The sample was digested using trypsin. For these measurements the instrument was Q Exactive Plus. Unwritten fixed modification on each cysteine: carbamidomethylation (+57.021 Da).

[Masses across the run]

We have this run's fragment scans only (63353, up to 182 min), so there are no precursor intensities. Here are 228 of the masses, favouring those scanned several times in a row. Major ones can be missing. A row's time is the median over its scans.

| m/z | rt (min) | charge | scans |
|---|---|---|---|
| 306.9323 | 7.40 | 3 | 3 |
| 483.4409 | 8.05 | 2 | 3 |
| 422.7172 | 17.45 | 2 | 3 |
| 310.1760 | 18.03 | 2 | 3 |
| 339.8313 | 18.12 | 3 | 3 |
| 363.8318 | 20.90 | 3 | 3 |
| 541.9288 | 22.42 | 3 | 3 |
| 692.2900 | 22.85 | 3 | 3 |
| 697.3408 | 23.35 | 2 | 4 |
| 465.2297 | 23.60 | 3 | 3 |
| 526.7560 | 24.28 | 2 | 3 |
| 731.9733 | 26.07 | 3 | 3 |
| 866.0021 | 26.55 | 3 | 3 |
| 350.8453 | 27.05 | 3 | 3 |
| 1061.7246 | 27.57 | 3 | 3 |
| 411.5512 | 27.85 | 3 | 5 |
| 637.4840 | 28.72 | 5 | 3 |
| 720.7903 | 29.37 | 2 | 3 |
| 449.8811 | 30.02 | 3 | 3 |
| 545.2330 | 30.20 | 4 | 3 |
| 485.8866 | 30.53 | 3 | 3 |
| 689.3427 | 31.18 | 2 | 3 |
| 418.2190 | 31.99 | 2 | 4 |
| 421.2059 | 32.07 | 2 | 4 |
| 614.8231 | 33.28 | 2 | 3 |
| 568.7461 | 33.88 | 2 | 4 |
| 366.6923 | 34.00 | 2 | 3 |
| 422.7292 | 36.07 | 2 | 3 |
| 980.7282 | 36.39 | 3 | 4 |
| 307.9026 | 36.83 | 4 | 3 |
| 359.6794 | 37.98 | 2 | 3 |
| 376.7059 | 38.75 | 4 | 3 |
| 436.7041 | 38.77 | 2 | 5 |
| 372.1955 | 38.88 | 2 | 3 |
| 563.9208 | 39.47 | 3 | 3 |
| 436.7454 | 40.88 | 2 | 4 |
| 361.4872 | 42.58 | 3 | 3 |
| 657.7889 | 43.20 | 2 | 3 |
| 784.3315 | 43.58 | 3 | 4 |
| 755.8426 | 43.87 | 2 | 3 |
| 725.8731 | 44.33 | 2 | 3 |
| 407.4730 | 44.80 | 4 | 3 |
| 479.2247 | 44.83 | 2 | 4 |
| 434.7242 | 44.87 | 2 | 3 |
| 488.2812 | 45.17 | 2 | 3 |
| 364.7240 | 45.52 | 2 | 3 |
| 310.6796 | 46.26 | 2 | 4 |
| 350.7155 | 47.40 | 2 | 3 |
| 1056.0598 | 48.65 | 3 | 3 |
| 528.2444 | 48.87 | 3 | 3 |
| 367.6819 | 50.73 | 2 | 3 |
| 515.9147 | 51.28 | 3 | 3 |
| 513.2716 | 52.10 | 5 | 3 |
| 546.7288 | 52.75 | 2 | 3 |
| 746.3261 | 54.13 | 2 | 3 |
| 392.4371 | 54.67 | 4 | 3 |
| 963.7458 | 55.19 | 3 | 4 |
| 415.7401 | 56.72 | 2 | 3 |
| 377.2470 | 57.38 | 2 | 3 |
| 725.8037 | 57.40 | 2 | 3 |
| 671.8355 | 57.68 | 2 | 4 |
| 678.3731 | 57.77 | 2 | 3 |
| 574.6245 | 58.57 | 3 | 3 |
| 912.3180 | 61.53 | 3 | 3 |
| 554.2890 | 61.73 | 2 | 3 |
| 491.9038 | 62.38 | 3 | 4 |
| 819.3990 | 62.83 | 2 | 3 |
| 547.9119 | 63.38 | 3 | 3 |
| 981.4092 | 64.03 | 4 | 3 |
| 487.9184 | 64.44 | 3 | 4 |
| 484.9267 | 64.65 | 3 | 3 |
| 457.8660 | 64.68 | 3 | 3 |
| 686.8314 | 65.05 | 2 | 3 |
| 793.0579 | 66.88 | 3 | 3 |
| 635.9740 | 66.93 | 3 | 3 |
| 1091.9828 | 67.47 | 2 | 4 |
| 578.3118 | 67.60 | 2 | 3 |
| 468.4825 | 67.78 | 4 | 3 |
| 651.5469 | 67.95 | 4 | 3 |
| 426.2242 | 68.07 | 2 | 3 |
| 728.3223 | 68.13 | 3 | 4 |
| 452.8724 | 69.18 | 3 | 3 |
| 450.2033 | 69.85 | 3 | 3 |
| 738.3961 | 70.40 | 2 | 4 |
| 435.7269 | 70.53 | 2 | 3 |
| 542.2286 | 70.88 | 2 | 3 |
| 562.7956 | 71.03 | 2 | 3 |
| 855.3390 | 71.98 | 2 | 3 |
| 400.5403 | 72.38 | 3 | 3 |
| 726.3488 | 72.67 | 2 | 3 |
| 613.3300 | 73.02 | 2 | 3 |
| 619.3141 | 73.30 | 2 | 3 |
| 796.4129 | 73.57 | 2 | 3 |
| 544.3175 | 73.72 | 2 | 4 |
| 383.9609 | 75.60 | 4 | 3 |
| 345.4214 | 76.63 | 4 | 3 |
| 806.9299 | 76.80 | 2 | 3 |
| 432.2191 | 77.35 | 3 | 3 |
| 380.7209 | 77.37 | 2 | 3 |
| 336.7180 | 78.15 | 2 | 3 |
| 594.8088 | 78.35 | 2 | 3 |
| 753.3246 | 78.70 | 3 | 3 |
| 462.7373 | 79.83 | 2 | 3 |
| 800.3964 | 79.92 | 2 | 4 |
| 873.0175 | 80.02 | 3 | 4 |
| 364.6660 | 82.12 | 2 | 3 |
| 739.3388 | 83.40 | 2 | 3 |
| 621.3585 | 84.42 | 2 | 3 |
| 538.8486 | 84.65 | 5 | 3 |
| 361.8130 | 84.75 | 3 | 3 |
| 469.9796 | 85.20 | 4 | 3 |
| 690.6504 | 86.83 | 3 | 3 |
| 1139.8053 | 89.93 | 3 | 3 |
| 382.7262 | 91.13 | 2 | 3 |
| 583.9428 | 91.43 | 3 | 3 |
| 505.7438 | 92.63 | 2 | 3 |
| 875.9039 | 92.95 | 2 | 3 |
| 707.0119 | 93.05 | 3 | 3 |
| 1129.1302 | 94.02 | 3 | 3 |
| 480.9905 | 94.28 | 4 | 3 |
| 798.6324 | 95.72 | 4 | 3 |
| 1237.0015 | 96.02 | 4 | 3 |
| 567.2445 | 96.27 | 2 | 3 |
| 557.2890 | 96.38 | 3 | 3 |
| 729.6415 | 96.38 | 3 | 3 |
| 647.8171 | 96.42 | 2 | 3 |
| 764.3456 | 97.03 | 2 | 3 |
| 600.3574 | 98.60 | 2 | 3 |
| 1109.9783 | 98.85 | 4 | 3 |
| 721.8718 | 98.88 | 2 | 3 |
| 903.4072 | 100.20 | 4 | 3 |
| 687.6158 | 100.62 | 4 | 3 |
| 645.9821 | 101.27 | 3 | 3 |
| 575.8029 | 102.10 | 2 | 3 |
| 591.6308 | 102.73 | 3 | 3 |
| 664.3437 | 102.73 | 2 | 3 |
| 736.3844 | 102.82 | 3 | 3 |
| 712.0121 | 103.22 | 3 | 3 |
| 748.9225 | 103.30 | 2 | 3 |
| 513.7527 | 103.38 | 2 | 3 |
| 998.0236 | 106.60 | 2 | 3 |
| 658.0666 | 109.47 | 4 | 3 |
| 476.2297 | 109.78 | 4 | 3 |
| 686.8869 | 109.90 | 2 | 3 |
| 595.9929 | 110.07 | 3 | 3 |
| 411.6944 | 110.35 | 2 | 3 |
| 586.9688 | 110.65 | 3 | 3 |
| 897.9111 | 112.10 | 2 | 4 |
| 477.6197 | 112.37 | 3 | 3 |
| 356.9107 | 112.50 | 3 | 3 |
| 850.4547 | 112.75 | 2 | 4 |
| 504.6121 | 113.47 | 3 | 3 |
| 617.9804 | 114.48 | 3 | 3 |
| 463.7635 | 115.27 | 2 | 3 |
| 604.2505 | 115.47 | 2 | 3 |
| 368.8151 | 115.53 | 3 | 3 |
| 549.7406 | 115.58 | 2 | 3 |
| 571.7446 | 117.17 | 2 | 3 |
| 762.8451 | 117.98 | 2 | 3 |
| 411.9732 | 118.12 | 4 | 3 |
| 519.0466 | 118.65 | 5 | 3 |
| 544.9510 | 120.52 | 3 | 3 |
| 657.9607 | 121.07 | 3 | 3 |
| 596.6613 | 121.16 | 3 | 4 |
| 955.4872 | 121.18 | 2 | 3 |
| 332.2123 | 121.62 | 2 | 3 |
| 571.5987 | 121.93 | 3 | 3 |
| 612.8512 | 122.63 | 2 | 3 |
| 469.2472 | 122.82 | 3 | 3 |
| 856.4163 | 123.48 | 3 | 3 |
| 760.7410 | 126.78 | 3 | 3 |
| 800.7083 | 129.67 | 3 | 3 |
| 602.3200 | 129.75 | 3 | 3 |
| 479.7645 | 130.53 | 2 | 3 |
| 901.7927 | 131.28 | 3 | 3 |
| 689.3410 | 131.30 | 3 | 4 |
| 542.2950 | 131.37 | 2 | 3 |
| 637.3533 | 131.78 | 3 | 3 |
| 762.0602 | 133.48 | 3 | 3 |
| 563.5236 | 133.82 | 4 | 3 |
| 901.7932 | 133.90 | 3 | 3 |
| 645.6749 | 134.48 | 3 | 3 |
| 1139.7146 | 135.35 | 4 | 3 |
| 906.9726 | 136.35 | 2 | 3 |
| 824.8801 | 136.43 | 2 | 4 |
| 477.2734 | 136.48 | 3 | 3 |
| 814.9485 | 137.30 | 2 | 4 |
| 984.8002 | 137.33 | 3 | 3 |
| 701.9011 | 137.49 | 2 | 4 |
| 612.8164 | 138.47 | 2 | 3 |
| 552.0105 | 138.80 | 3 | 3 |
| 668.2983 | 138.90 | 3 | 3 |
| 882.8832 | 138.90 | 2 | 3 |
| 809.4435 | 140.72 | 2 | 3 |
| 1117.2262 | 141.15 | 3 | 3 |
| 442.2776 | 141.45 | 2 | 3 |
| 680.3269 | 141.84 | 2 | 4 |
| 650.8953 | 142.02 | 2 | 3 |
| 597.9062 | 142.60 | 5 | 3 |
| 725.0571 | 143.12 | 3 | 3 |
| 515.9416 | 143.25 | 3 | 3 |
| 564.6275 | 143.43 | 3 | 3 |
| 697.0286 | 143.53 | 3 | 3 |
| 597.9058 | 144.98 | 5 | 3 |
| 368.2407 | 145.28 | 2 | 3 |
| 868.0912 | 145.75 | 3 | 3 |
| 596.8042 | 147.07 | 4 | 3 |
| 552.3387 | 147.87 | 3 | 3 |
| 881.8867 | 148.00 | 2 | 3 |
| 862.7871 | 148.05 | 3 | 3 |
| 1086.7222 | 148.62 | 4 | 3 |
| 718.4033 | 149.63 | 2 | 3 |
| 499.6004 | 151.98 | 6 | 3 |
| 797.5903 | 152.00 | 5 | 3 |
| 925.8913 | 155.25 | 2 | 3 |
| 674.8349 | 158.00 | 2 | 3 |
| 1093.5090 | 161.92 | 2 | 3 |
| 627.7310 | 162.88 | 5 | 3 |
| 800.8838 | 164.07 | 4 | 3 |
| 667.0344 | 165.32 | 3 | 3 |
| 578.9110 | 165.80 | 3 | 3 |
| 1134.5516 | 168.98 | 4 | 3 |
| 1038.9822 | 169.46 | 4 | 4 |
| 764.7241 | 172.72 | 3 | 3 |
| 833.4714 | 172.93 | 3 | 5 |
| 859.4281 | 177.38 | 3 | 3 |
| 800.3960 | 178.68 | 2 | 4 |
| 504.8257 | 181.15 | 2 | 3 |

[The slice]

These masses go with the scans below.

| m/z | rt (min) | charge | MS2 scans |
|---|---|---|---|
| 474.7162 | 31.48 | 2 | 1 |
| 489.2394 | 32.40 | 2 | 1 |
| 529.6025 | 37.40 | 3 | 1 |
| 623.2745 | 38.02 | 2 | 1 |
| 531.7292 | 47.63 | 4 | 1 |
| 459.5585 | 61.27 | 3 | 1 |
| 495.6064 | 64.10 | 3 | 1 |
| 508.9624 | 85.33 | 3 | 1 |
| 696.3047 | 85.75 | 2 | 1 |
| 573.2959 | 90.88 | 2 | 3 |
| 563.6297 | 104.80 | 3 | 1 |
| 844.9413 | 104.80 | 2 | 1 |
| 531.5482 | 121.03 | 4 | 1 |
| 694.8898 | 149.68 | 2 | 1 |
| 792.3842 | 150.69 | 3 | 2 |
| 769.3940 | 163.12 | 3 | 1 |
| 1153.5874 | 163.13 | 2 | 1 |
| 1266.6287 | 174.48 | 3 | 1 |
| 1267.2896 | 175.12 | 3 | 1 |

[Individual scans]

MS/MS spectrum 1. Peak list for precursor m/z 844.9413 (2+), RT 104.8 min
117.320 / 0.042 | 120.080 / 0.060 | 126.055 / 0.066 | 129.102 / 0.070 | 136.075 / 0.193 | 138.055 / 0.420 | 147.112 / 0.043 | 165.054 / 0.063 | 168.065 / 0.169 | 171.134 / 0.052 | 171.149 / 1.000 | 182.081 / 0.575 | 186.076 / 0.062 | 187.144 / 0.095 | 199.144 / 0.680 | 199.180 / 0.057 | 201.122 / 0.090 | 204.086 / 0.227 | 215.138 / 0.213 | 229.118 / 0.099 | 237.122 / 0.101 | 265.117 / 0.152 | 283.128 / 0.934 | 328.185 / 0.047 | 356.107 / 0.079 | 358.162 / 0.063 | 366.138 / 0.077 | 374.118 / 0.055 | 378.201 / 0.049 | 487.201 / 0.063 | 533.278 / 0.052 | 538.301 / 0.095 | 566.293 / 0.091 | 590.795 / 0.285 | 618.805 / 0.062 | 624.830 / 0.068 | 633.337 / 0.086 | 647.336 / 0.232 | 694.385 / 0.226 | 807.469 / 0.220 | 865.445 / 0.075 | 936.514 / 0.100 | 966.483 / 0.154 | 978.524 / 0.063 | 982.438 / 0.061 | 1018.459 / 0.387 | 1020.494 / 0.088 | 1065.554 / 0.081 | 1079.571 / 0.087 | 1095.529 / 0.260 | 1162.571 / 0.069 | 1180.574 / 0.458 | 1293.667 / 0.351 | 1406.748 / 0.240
Possible peptides:
  VVETHKIEEDLLTY (confident, 99%)
Fragment assignments: immonium Y = 136.075, a2 = 171.149, y1 = 182.081, int(LT-CO) = 187.144, b2 = 199.144, int(VE-CO) = 201.122, int(LT) = 215.138, int(VE) = 229.118, y2-H2O = 265.117, y2 = 283.128, b3 = 328.185, int(EED-H2O) = 356.107, int(EDL) = 358.162, int(EED) = 374.118, y3-H2O = 378.201, int(IEED) = 487.201, b9²⁺ = 533.278, b5 = 566.293, b10²⁺ = 590.795, b11²⁺ = 647.336, b6 = 694.385, b7 = 807.469, b8 = 936.514, b9 = 1065.554, b10-H2O = 1162.571, b10 = 1180.574, b11 = 1293.667, b12 = 1406.748

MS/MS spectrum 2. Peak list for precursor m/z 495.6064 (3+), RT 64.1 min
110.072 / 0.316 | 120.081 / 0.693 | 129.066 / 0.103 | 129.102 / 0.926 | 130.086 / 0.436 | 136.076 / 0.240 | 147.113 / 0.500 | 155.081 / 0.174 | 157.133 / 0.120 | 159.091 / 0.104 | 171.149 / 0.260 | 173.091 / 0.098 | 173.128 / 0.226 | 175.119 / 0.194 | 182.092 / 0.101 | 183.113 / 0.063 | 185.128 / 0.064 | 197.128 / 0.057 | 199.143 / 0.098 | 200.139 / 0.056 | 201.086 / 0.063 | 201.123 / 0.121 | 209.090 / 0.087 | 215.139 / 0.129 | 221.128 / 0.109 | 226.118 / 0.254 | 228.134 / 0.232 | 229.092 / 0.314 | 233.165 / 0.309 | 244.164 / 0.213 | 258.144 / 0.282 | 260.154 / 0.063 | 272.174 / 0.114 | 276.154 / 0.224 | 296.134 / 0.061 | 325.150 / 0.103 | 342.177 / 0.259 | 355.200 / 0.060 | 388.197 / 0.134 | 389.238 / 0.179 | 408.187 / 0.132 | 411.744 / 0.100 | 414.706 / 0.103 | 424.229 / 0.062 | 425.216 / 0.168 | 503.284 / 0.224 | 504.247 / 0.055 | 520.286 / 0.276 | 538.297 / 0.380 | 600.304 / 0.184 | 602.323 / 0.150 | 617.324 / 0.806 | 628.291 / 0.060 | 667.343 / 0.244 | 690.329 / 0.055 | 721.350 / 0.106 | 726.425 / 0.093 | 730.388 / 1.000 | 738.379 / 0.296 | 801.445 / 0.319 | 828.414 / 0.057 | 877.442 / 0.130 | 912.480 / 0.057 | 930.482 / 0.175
Possible peptides:
  QANKLEAINNLEK (confident, 99%)
Fragment assignments: y1-H2O = 129.102, y1-NH3 = 130.086, y1 = 147.113, b2-H2O = 182.092, y2-H2O = 258.144, y2 = 276.154, b3-H2O = 296.134, int(INN) = 342.177, y3 = 389.238, b4-H2O = 424.229, b4-NH3 = 425.216, y4 = 503.284, b5-NH3 = 538.297, y5-NH3 = 600.304, y5 = 617.324, b6-NH3 = 667.343, b7-NH3 = 738.379, y7 = 801.445, y8-H2O = 912.480, y8 = 930.482

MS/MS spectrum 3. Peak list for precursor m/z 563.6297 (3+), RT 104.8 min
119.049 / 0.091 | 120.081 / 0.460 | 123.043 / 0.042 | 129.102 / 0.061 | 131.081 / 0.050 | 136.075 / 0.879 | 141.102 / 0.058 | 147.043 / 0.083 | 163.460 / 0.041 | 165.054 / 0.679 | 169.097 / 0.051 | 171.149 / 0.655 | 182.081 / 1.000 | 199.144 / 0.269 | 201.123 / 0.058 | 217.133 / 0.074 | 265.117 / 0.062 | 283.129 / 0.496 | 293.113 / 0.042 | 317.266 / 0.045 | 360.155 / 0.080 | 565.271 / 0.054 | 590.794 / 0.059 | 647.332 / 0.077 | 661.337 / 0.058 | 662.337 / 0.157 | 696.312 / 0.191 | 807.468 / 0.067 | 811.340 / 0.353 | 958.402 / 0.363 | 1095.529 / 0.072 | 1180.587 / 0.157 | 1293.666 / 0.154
The same neutral mass as scan 1, at another charge and at about the same time. Recurring here: scan 1's b2, b7, b10, b10²⁺, b11, b11²⁺, y1 and y2.
Possible peptides:
  VVETHKIEEDLLTY (fairly confident, 90%)
Fragment assignments: immonium Y = 136.075, a2 = 171.149, y1 = 182.081, b2 = 199.144, y2-H2O = 265.117, y2 = 283.129, b10²⁺ = 590.794, b11²⁺ = 647.332, b7 = 807.468, b10 = 1180.587, b11 = 1293.666

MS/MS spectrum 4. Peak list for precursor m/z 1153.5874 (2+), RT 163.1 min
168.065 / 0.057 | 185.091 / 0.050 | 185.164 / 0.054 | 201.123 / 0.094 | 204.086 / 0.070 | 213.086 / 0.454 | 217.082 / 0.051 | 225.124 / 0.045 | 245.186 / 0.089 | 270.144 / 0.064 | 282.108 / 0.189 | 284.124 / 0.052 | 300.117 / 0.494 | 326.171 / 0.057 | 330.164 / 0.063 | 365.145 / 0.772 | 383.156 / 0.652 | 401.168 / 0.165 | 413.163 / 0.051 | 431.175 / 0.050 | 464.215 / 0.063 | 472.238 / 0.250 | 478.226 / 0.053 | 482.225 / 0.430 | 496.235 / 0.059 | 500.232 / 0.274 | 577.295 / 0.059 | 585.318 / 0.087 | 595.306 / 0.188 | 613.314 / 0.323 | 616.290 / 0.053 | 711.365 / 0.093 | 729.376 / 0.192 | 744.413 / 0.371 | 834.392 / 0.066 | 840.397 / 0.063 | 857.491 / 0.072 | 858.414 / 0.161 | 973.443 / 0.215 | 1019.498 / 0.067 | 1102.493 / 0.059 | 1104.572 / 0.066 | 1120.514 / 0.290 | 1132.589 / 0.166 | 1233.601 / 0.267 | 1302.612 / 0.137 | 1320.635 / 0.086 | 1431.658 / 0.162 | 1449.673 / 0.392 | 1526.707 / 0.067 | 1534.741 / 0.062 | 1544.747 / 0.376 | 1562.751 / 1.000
Possible peptides:
  EATEGKIEDFLSELPDSTVLL (confident, 99%)
Fragment assignments: int(PD-CO) = 185.091, int(LS) = 201.123, int(PD) = 213.086, int(SE) = 217.082, y2 = 245.186, int(PDS-H2O) = 282.108, b3-H2O = 284.124, int(PDS) = 300.117, int(LPD) = 326.171, int(LSE) = 330.164, int(PDST) = 401.168, b4-H2O = 413.163, b4 = 431.175, int(PDSTV) = 500.232, int(PDSTVL) = 613.314, b6 = 616.290, b7-H2O = 711.365, b7 = 729.376, y7 = 744.413, b8-H2O = 840.397, y8 = 857.491, b8 = 858.414, b9 = 973.443, b10-H2O = 1102.493, b10 = 1120.514, b11 = 1233.601, b12-H2O = 1302.612, b12 = 1320.635, b13-H2O = 1431.658, b13 = 1449.673, b14-H2O = 1544.747, b14 = 1562.751

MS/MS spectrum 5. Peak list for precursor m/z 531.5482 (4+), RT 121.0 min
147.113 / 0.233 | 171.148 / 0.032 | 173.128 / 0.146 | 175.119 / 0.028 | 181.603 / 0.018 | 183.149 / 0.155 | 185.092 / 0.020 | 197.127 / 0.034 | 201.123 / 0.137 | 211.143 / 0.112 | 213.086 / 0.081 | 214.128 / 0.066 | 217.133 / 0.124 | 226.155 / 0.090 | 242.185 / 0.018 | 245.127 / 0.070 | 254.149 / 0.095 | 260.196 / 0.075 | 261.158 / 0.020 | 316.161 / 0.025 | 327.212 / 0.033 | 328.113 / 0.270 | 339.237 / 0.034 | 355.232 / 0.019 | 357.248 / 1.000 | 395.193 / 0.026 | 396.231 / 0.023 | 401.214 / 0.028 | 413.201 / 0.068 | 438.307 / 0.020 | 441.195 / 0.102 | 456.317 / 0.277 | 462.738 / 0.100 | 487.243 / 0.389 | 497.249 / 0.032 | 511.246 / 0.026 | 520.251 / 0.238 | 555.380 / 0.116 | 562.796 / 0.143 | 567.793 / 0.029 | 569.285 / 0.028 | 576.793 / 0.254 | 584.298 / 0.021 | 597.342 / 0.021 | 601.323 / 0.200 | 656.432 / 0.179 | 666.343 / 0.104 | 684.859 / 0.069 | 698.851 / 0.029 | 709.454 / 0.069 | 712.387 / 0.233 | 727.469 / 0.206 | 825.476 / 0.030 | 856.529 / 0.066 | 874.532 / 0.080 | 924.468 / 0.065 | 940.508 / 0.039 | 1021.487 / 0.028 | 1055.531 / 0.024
Possible peptides:
  GRICPKPDDLPFATVVPLK (confident, 99%)
Fragment assignments: y1 = 147.113, int(TV-CO) = 173.128, int(LP-CO) = 183.149, int(PD-CO) = 185.092, int(VP) = 197.127, int(TV) = 201.123, int(LP) = 211.143, int(PD) = 213.086, b2 = 214.128, int(PF-CO) = 217.133, int(PK) = 226.155, y2-H2O = 242.185, int(PF) = 245.127, y2 = 260.196, b3 = 327.212, int(PDD) = 328.113, y3-H2O = 339.237, y7-H2O²⁺ = 355.232, y3 = 357.248, y4-H2O = 438.307, int(PDDL) = 441.195, y4 = 456.317, b8²⁺ = 462.738, b4 = 487.243, b9-H2O²⁺ = 511.246, b9²⁺ = 520.251, y5 = 555.380, b10-H2O²⁺ = 567.793, b10²⁺ = 576.793, b5 = 584.298, y6 = 656.432, int(PKPDDL) = 666.343, b12²⁺ = 698.851, y7-H2O = 709.454, b6 = 712.387, y7 = 727.469, y8-H2O = 856.529, y8 = 874.532, b8 = 924.468, b9-H2O = 1021.487

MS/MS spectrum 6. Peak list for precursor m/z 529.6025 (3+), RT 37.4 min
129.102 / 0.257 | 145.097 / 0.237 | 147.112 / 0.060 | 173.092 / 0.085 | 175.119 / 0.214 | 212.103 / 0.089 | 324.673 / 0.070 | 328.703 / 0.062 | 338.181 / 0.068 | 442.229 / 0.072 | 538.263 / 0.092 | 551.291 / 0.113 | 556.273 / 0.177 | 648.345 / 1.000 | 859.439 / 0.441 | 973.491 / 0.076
Possible peptides:
  ATPTDKNPNPNVYR (confident, 99%)
Fragment assignments: a2 = 145.097, b2 = 173.092, y1 = 175.119, int(NP) = 212.103, y5²⁺ = 324.673, y2 = 338.181, int(PTDK) = 442.229, y4 = 551.291, int(PTDKN) = 556.273, y5 = 648.345, y7 = 859.439, y8 = 973.491

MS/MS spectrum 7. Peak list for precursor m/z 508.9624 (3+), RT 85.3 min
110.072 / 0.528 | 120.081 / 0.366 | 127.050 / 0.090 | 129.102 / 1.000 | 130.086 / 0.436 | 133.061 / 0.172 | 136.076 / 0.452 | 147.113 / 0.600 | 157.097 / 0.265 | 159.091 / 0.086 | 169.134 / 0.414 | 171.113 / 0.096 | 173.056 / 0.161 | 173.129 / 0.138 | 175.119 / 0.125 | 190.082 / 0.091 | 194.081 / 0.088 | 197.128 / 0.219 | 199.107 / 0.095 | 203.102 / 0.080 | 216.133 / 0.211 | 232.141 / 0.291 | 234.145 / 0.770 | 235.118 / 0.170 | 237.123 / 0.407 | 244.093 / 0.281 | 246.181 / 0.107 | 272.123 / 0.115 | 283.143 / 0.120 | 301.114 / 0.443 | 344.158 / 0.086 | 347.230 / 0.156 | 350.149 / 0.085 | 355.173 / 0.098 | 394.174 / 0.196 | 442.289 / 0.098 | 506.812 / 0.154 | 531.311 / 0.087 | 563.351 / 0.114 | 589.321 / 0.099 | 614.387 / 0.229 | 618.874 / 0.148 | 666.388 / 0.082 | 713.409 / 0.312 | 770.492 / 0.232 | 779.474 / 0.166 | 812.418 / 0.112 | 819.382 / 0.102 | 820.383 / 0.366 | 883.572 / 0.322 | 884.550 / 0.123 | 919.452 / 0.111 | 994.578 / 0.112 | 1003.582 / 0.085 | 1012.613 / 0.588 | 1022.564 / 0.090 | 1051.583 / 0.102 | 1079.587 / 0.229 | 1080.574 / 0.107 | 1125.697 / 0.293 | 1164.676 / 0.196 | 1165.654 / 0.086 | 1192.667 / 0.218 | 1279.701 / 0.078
Possible peptides:
  VGDQIEIRPGIISK (confident, 99%)
Fragment assignments: a2 = 129.102, y1-NH3 = 130.086, y1 = 147.113, b2 = 157.097, int(GI) = 171.113, int(GD) = 173.056, y2-H2O = 216.133, y2 = 234.145, int(DQ) = 244.093, b3 = 272.123, int(GDQ) = 301.114, y3 = 347.230, y8²⁺ = 442.289, y9²⁺ = 506.812, y10²⁺ = 563.351, y6 = 614.387, y11-NH3²⁺ = 618.874, y13²⁺ = 713.409, y7 = 770.492, y8 = 883.572, y9 = 1012.613, y10 = 1125.697

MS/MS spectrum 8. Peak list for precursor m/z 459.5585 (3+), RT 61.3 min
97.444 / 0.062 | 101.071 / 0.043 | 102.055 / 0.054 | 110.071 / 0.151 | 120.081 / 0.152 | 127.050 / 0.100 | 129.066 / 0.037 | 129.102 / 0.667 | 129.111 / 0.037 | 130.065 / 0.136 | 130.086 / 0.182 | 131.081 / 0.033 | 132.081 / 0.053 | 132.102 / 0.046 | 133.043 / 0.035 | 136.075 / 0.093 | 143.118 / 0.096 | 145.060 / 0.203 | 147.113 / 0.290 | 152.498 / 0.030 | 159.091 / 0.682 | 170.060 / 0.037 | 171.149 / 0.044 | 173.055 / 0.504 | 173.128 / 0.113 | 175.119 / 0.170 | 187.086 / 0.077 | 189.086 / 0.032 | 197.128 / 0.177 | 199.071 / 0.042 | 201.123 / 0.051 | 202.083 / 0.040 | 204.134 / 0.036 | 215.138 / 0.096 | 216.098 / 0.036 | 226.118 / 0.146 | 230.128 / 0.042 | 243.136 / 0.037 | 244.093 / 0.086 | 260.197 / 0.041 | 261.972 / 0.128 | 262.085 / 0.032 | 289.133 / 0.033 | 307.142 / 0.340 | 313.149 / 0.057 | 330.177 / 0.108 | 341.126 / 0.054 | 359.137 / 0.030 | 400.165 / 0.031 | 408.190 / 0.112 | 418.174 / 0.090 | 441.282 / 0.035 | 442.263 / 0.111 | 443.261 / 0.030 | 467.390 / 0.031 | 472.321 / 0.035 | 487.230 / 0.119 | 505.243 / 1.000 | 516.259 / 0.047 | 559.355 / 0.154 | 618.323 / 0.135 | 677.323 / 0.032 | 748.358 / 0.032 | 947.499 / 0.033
Possible peptides:
  DGAWSNKIPTCK (confident, 99%)
Fragment assignments: int(GA-CO) = 101.071, int(GA) = 129.066, y1-H2O = 129.102, y1-NH3 = 130.086, immonium C(cam) = 133.043, a2 = 145.060, y1 = 147.113, immonium W = 159.091, b2 = 173.055, int(SN) = 202.083, a3 = 216.098, b3 = 244.093, int(TC) = 262.085, y2-H2O = 289.133, y2 = 307.142, int(SNK) = 330.177, int(PTC-H2O) = 341.126, int(PTC) = 359.137, y3 = 408.190, int(SNKI) = 443.261, y4-H2O = 487.230, y4 = 505.243, int(WSNK) = 516.259, y5 = 618.323, y8 = 947.499

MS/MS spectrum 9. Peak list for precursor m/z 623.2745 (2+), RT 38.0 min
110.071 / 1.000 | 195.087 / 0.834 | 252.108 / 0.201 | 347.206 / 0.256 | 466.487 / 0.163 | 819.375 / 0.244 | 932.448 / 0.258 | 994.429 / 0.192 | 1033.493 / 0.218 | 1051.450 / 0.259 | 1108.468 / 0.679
Possible peptides:
  HGGPFCAGDATR (fairly confident, 90%)
Fragment assignments: immonium H = 110.071, b2 = 195.087, b3 = 252.108, y3 = 347.206, y9 = 994.429, y10 = 1051.450, y11 = 1108.468

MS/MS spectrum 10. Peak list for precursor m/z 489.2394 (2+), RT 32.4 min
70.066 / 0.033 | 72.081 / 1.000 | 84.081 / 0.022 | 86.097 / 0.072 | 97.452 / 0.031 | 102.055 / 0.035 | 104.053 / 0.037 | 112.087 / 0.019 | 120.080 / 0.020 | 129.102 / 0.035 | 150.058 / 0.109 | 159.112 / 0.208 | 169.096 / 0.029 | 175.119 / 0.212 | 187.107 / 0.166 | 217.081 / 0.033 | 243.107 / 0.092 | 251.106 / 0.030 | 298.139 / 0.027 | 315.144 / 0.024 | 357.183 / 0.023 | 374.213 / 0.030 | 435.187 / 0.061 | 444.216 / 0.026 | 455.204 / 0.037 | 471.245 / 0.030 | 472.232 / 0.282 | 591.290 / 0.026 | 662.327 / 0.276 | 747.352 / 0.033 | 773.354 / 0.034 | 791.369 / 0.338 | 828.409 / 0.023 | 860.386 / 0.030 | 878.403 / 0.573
Possible peptides: unassigned

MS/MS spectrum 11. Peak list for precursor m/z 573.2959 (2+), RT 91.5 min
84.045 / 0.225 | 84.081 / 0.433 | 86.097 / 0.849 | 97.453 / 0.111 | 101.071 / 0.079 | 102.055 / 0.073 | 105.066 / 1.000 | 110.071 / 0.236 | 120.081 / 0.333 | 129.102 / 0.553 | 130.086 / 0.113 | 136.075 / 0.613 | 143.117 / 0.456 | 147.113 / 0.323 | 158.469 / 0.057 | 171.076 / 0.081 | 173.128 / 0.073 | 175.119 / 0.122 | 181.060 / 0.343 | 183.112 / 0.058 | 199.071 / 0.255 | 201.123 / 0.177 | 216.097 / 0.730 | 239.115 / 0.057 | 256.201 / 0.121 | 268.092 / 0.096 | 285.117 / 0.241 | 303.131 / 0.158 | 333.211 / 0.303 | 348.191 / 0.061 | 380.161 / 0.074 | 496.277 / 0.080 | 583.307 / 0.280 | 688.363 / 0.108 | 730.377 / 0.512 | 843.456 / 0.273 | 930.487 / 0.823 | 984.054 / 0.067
Possible peptides:
  SQSLFSYSVK (confident, 99%)
Fragment assignments: immonium Q-NH3 = 84.045, immonium K-NH3 = 84.081, immonium L/I = 86.097, immonium Q = 101.071, immonium F = 120.081, y1-H2O = 129.102, y1-NH3 = 130.086, immonium Y = 136.075, y1 = 147.113, int(SL-CO) = 173.128, int(SL-H2O) = 183.112, b2-NH3 = 199.071, int(SL) = 201.123, b2 = 216.097, b3-H2O = 285.117, b3 = 303.131, y3 = 333.211, int(SLF) = 348.191, y4 = 496.277, y5 = 583.307, y6 = 730.377, y7 = 843.456, y8 = 930.487

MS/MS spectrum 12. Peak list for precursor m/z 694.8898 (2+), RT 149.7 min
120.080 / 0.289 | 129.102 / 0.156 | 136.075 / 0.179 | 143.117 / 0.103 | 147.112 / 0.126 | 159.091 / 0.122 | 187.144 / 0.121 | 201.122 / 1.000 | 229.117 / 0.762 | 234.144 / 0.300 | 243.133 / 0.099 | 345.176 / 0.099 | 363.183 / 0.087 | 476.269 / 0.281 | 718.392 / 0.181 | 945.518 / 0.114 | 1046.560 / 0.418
Possible peptides:
  DLITNIELLESK selected as M+1 (confident, 99%)
Fragment assignments: y1-H2O = 129.102, y1 = 147.112, a2 = 201.122, b2 = 229.117, y2 = 234.144, int(IE) = 243.133, y3-H2O = 345.176, y3 = 363.183, y4 = 476.269, y6 = 718.392, y8 = 945.518, y9 = 1046.560

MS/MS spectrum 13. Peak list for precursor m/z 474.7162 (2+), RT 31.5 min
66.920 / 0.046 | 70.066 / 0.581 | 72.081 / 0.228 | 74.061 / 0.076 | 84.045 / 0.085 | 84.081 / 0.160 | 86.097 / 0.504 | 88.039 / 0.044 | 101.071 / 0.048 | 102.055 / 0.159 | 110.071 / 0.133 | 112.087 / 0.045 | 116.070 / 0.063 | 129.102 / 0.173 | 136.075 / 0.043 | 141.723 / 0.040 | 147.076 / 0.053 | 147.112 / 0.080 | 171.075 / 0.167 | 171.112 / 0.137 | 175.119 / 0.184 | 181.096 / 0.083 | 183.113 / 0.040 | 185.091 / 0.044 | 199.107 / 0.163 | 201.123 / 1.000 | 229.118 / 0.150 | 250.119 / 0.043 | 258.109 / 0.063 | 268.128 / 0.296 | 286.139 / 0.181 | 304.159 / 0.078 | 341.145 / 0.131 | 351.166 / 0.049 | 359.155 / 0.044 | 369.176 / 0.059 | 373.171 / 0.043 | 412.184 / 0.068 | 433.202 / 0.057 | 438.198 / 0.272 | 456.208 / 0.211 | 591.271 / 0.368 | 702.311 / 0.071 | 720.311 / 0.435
Possible peptides:
  DLESAEER (fairly confident, 85%)
  something else (doubtful, 15%)
Fragment assignments: immonium E-H2O = 84.045, immonium L/I = 86.097, a1 = 88.039, immonium E = 102.055, immonium R-NH3 = 112.087, y1 = 175.119, a2 = 201.123, b2 = 229.118, y2 = 304.159, y3 = 433.202, y5 = 591.271, y6-H2O = 702.311, y6 = 720.311

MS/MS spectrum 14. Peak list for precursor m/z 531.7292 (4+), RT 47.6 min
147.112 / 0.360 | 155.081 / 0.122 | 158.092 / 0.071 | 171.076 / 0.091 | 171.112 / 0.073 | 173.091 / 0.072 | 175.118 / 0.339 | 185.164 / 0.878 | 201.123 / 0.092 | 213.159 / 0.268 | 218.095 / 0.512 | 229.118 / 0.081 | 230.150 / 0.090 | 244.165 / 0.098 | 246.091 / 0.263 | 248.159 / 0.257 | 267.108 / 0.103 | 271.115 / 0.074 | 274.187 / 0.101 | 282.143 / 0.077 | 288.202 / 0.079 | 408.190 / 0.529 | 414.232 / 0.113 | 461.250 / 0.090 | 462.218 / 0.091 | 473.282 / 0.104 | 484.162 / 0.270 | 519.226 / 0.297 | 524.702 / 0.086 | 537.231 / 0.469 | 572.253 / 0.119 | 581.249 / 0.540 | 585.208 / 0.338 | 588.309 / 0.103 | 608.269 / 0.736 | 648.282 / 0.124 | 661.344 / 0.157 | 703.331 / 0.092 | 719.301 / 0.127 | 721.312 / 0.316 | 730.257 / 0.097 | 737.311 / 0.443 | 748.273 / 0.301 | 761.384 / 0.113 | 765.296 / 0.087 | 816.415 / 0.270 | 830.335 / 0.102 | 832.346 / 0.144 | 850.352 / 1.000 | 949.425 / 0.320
Possible peptides:
  GCHETYKLDGPEEAECTK (confident, 99%)
Fragment assignments: y1 = 147.112, int(GP) = 155.081, int(LD-CO) = 201.123, int(LD) = 229.118, y2-H2O = 230.150, y2 = 248.159, int(HE) = 267.108, y3 = 408.190, int(KLDG) = 414.232, b4 = 484.162, y4-H2O = 519.226, y4 = 537.231, b10-H2O²⁺ = 572.253, b10²⁺ = 581.249, b5 = 585.208, y5 = 608.269, y6-H2O = 719.301, b6-H2O = 730.257, y6 = 737.311, b6 = 748.273, b15-NH3²⁺ = 850.352

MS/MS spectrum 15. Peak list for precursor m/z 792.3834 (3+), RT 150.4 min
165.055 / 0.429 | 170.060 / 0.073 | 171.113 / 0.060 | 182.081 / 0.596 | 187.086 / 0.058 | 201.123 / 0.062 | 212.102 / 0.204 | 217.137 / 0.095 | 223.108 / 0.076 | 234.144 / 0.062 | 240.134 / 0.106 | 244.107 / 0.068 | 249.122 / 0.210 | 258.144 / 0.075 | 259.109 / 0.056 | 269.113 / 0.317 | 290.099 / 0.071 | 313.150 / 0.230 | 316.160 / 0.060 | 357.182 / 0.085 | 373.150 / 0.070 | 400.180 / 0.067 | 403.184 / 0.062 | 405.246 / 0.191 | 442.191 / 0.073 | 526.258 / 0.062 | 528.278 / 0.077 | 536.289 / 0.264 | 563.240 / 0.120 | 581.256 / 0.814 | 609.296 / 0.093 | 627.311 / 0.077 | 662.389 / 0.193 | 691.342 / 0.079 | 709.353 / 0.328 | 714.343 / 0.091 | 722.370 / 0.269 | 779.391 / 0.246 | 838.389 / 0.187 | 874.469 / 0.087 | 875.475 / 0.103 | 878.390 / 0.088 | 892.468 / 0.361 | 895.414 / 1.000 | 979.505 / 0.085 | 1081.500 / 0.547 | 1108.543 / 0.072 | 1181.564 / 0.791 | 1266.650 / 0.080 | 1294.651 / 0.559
Possible peptides:
  KYLMWGLSSDLWGEKPNTSY (confident, 99%)
Fragment assignments: int(GL) = 171.113, y1 = 182.081, int(LS) = 201.123, int(PN) = 212.102, int(EK-H2O) = 240.134, int(WG) = 244.107, int(EK) = 258.144, y2 = 269.113, int(SSD) = 290.099, int(PNT) = 313.150, int(WGE) = 373.150, int(PNTS) = 400.180, int(LSSD) = 403.184, b3 = 405.246, b4 = 536.289, y5-H2O = 563.240, y5 = 581.256, y6-H2O = 691.342, y6 = 709.353, b5 = 722.370, b6 = 779.391, y7 = 838.389, b7-H2O = 874.469, y8-NH3 = 878.390, b7 = 892.468, y8 = 895.414, b8 = 979.505, y9 = 1081.500, b10 = 1181.564, a11 = 1266.650, b11 = 1294.651

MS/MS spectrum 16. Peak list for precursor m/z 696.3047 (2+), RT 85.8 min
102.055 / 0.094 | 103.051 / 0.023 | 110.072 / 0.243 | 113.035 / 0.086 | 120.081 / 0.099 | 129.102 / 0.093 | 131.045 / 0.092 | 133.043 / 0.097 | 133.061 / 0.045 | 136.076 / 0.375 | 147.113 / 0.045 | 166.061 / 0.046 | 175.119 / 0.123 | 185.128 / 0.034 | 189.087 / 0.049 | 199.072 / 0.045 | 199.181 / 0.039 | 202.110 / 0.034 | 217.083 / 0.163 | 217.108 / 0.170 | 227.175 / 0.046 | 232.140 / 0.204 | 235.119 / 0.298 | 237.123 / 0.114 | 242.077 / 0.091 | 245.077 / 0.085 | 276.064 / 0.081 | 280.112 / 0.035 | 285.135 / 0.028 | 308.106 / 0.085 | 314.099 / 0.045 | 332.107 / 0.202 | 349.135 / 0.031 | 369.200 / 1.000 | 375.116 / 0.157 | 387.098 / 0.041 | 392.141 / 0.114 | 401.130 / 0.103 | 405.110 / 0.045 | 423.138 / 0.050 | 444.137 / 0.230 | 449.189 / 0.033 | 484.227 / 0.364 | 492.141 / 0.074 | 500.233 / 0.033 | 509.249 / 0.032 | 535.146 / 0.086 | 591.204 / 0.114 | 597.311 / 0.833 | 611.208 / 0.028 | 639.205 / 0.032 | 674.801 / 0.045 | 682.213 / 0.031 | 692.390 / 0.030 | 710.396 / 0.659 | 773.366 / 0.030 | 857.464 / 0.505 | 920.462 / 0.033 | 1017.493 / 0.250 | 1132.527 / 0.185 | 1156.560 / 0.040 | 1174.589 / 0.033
Possible peptides:
  [Carbamyl]-SEDCFILDHGR (fairly confident, 90%)
Fragment assignments: immonium E = 102.055, a1 = 103.051, immonium H = 110.072, immonium F = 120.081, b1 = 131.045, immonium C(cam) = 133.043, y1 = 175.119, int(IL-CO) = 199.181, int(ED-CO) = 217.083, int(IL) = 227.175, y2 = 232.140, b2-H2O = 242.077, int(ED) = 245.077, int(DC) = 276.064, int(CF-CO) = 280.112, int(CF) = 308.106, y3 = 369.200, b3 = 375.116, int(EDC-H2O) = 387.098, int(EDC) = 405.110, y4 = 484.227, y8²⁺ = 509.249, b4 = 535.146, y5 = 597.311, b5 = 682.213, y6-H2O = 692.390, y6 = 710.396, y7 = 857.464, y8 = 1017.493, y9 = 1132.527

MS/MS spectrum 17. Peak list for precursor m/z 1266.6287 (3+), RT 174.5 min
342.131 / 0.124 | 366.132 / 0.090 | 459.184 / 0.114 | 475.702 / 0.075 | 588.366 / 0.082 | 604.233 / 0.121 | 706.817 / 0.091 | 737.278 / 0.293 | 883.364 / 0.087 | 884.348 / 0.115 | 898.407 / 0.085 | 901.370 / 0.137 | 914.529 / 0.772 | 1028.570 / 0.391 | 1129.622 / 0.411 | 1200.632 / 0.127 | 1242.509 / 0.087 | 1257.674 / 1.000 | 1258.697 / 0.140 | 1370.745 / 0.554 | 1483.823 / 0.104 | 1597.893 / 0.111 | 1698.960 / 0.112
Possible peptides:
  QPYSYDFPEDVASALDTSLTNLLGATNPTQNLLTK (fairly confident, 90%)
Fragment assignments: int(PED) = 342.131, b4-NH3 = 459.184, y5 = 588.366, b6-NH3 = 737.278, b7-H2O = 883.364, b7-NH3 = 884.348, b7 = 901.370, y8 = 914.529, y9 = 1028.570, y10 = 1129.622, b10 = 1242.509, y12 = 1257.674, y13 = 1370.745, y14 = 1483.823, y15 = 1597.893, y16 = 1698.960

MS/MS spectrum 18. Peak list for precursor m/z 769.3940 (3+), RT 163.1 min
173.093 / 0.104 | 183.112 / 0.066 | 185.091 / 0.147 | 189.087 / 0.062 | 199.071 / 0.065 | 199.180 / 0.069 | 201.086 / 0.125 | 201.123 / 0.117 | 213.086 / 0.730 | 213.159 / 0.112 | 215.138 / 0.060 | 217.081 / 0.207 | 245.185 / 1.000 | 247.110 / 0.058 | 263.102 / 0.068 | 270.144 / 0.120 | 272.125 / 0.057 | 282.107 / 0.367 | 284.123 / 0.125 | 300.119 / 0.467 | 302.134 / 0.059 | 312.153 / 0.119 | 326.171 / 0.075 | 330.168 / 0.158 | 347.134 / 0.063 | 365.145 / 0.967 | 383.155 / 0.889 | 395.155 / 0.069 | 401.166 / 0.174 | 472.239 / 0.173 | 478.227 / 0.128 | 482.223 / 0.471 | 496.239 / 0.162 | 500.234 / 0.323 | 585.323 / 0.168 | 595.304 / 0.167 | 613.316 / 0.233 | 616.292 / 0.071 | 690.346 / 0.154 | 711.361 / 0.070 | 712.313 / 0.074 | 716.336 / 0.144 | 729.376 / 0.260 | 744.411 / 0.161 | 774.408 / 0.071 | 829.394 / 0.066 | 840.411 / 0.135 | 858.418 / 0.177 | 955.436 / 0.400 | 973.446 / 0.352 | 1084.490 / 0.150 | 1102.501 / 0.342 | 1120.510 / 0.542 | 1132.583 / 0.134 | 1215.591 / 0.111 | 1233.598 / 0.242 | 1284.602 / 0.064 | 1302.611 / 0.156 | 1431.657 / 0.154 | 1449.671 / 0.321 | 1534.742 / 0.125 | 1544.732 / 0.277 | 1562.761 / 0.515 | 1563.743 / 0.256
The same neutral mass as scan 4, in a different charge state and at about the same time. The peaks in common include scan 4's b8, b9, b10, b11, b13, b14, y2 and y7.
Possible peptides:
  EATEGKIEDFLSELPDSTVLL (confident, 99%)
Fragment assignments: a2 = 173.093, int(LS-H2O) = 183.112, int(PD-CO) = 185.091, int(ST) = 189.087, int(SE-H2O) = 199.071, b2 = 201.086, int(LS) = 201.123, int(PD) = 213.086, int(VL) = 213.159, int(SE) = 217.081, y2 = 245.185, int(DF) = 263.102, int(PDS-H2O) = 282.107, b3-H2O = 284.123, int(PDS) = 300.119, b3 = 302.134, int(LPD) = 326.171, int(PDST) = 401.166, int(PDSTV) = 500.234, int(PDSTVL) = 613.316, b6 = 616.292, b7-H2O = 711.361, b13-H2O²⁺ = 716.336, b7 = 729.376, y7 = 744.411, b8-H2O = 840.411, b8 = 858.418, b9-H2O = 955.436, b9 = 973.446, b10-H2O = 1102.501, b10 = 1120.510, b11-H2O = 1215.591, b11 = 1233.598, b12-H2O = 1302.611, b13-H2O = 1431.657, b13 = 1449.671, b14-H2O = 1544.732, b14 = 1562.761

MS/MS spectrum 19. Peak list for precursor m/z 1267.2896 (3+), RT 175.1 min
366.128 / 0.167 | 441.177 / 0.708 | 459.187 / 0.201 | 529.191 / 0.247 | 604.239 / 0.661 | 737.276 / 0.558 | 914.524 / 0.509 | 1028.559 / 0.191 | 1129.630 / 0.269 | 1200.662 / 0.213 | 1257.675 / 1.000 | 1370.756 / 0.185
Possible peptides:
  QPYSYDFPEDVASALDTSLTN[Deamidated]LLGATNPTQNLLTK selected as M+1 (tentative, 45%)
  Q[Deamidated]PYSYDFPEDVASALDTSLTNLLGATNPTQNLLTK selected as M+1 (doubtful, 10%)
  something else (tentative, 45%)
Fragment assignments for the first candidate: int(SYD) = 366.128, b4-NH3 = 459.187, int(YSYD) = 529.191, b6-NH3 = 737.276, y8 = 914.524, y9 = 1028.559, y10 = 1129.630, y11 = 1200.662, y12 = 1257.675, y13 = 1370.756

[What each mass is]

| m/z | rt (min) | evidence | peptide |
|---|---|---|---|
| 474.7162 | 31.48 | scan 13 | DLESAEER |
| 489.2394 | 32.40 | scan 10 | unassigned |
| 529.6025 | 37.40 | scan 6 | ATPTDKNPNPNVYR |
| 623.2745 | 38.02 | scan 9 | HGGPFCAGDATR |
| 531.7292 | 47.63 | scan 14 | GCHETYKLDGPEEAECTK |
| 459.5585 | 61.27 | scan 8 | DGAWSNKIPTCK |
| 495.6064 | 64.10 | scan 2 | QANKLEAINNLEK |
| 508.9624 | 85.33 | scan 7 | VGDQIEIRPGIISK |
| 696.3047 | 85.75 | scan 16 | [Carbamyl]-SEDCFILDHGR |
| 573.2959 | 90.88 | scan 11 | SQSLFSYSVK |
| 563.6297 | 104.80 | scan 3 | VVETHKIEEDLLTY |
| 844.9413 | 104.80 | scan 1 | VVETHKIEEDLLTY |
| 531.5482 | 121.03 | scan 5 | GRICPKPDDLPFATVVPLK |
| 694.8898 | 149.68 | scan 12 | DLITNIELLESK selected as M+1 |
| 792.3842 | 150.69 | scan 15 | KYLMWGLSSDLWGEKPNTSY |
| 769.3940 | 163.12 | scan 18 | EATEGKIEDFLSELPDSTVLL |
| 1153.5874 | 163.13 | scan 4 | EATEGKIEDFLSELPDSTVLL |
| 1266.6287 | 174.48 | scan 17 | QPYSYDFPEDVASALDTSLTNLLGATNPTQNLLTK |
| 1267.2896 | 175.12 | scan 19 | QPYSYDFPEDVASALDTSLTN[Deamidated]LLGATNPTQNLLTK selected as M+1 (only a guess) |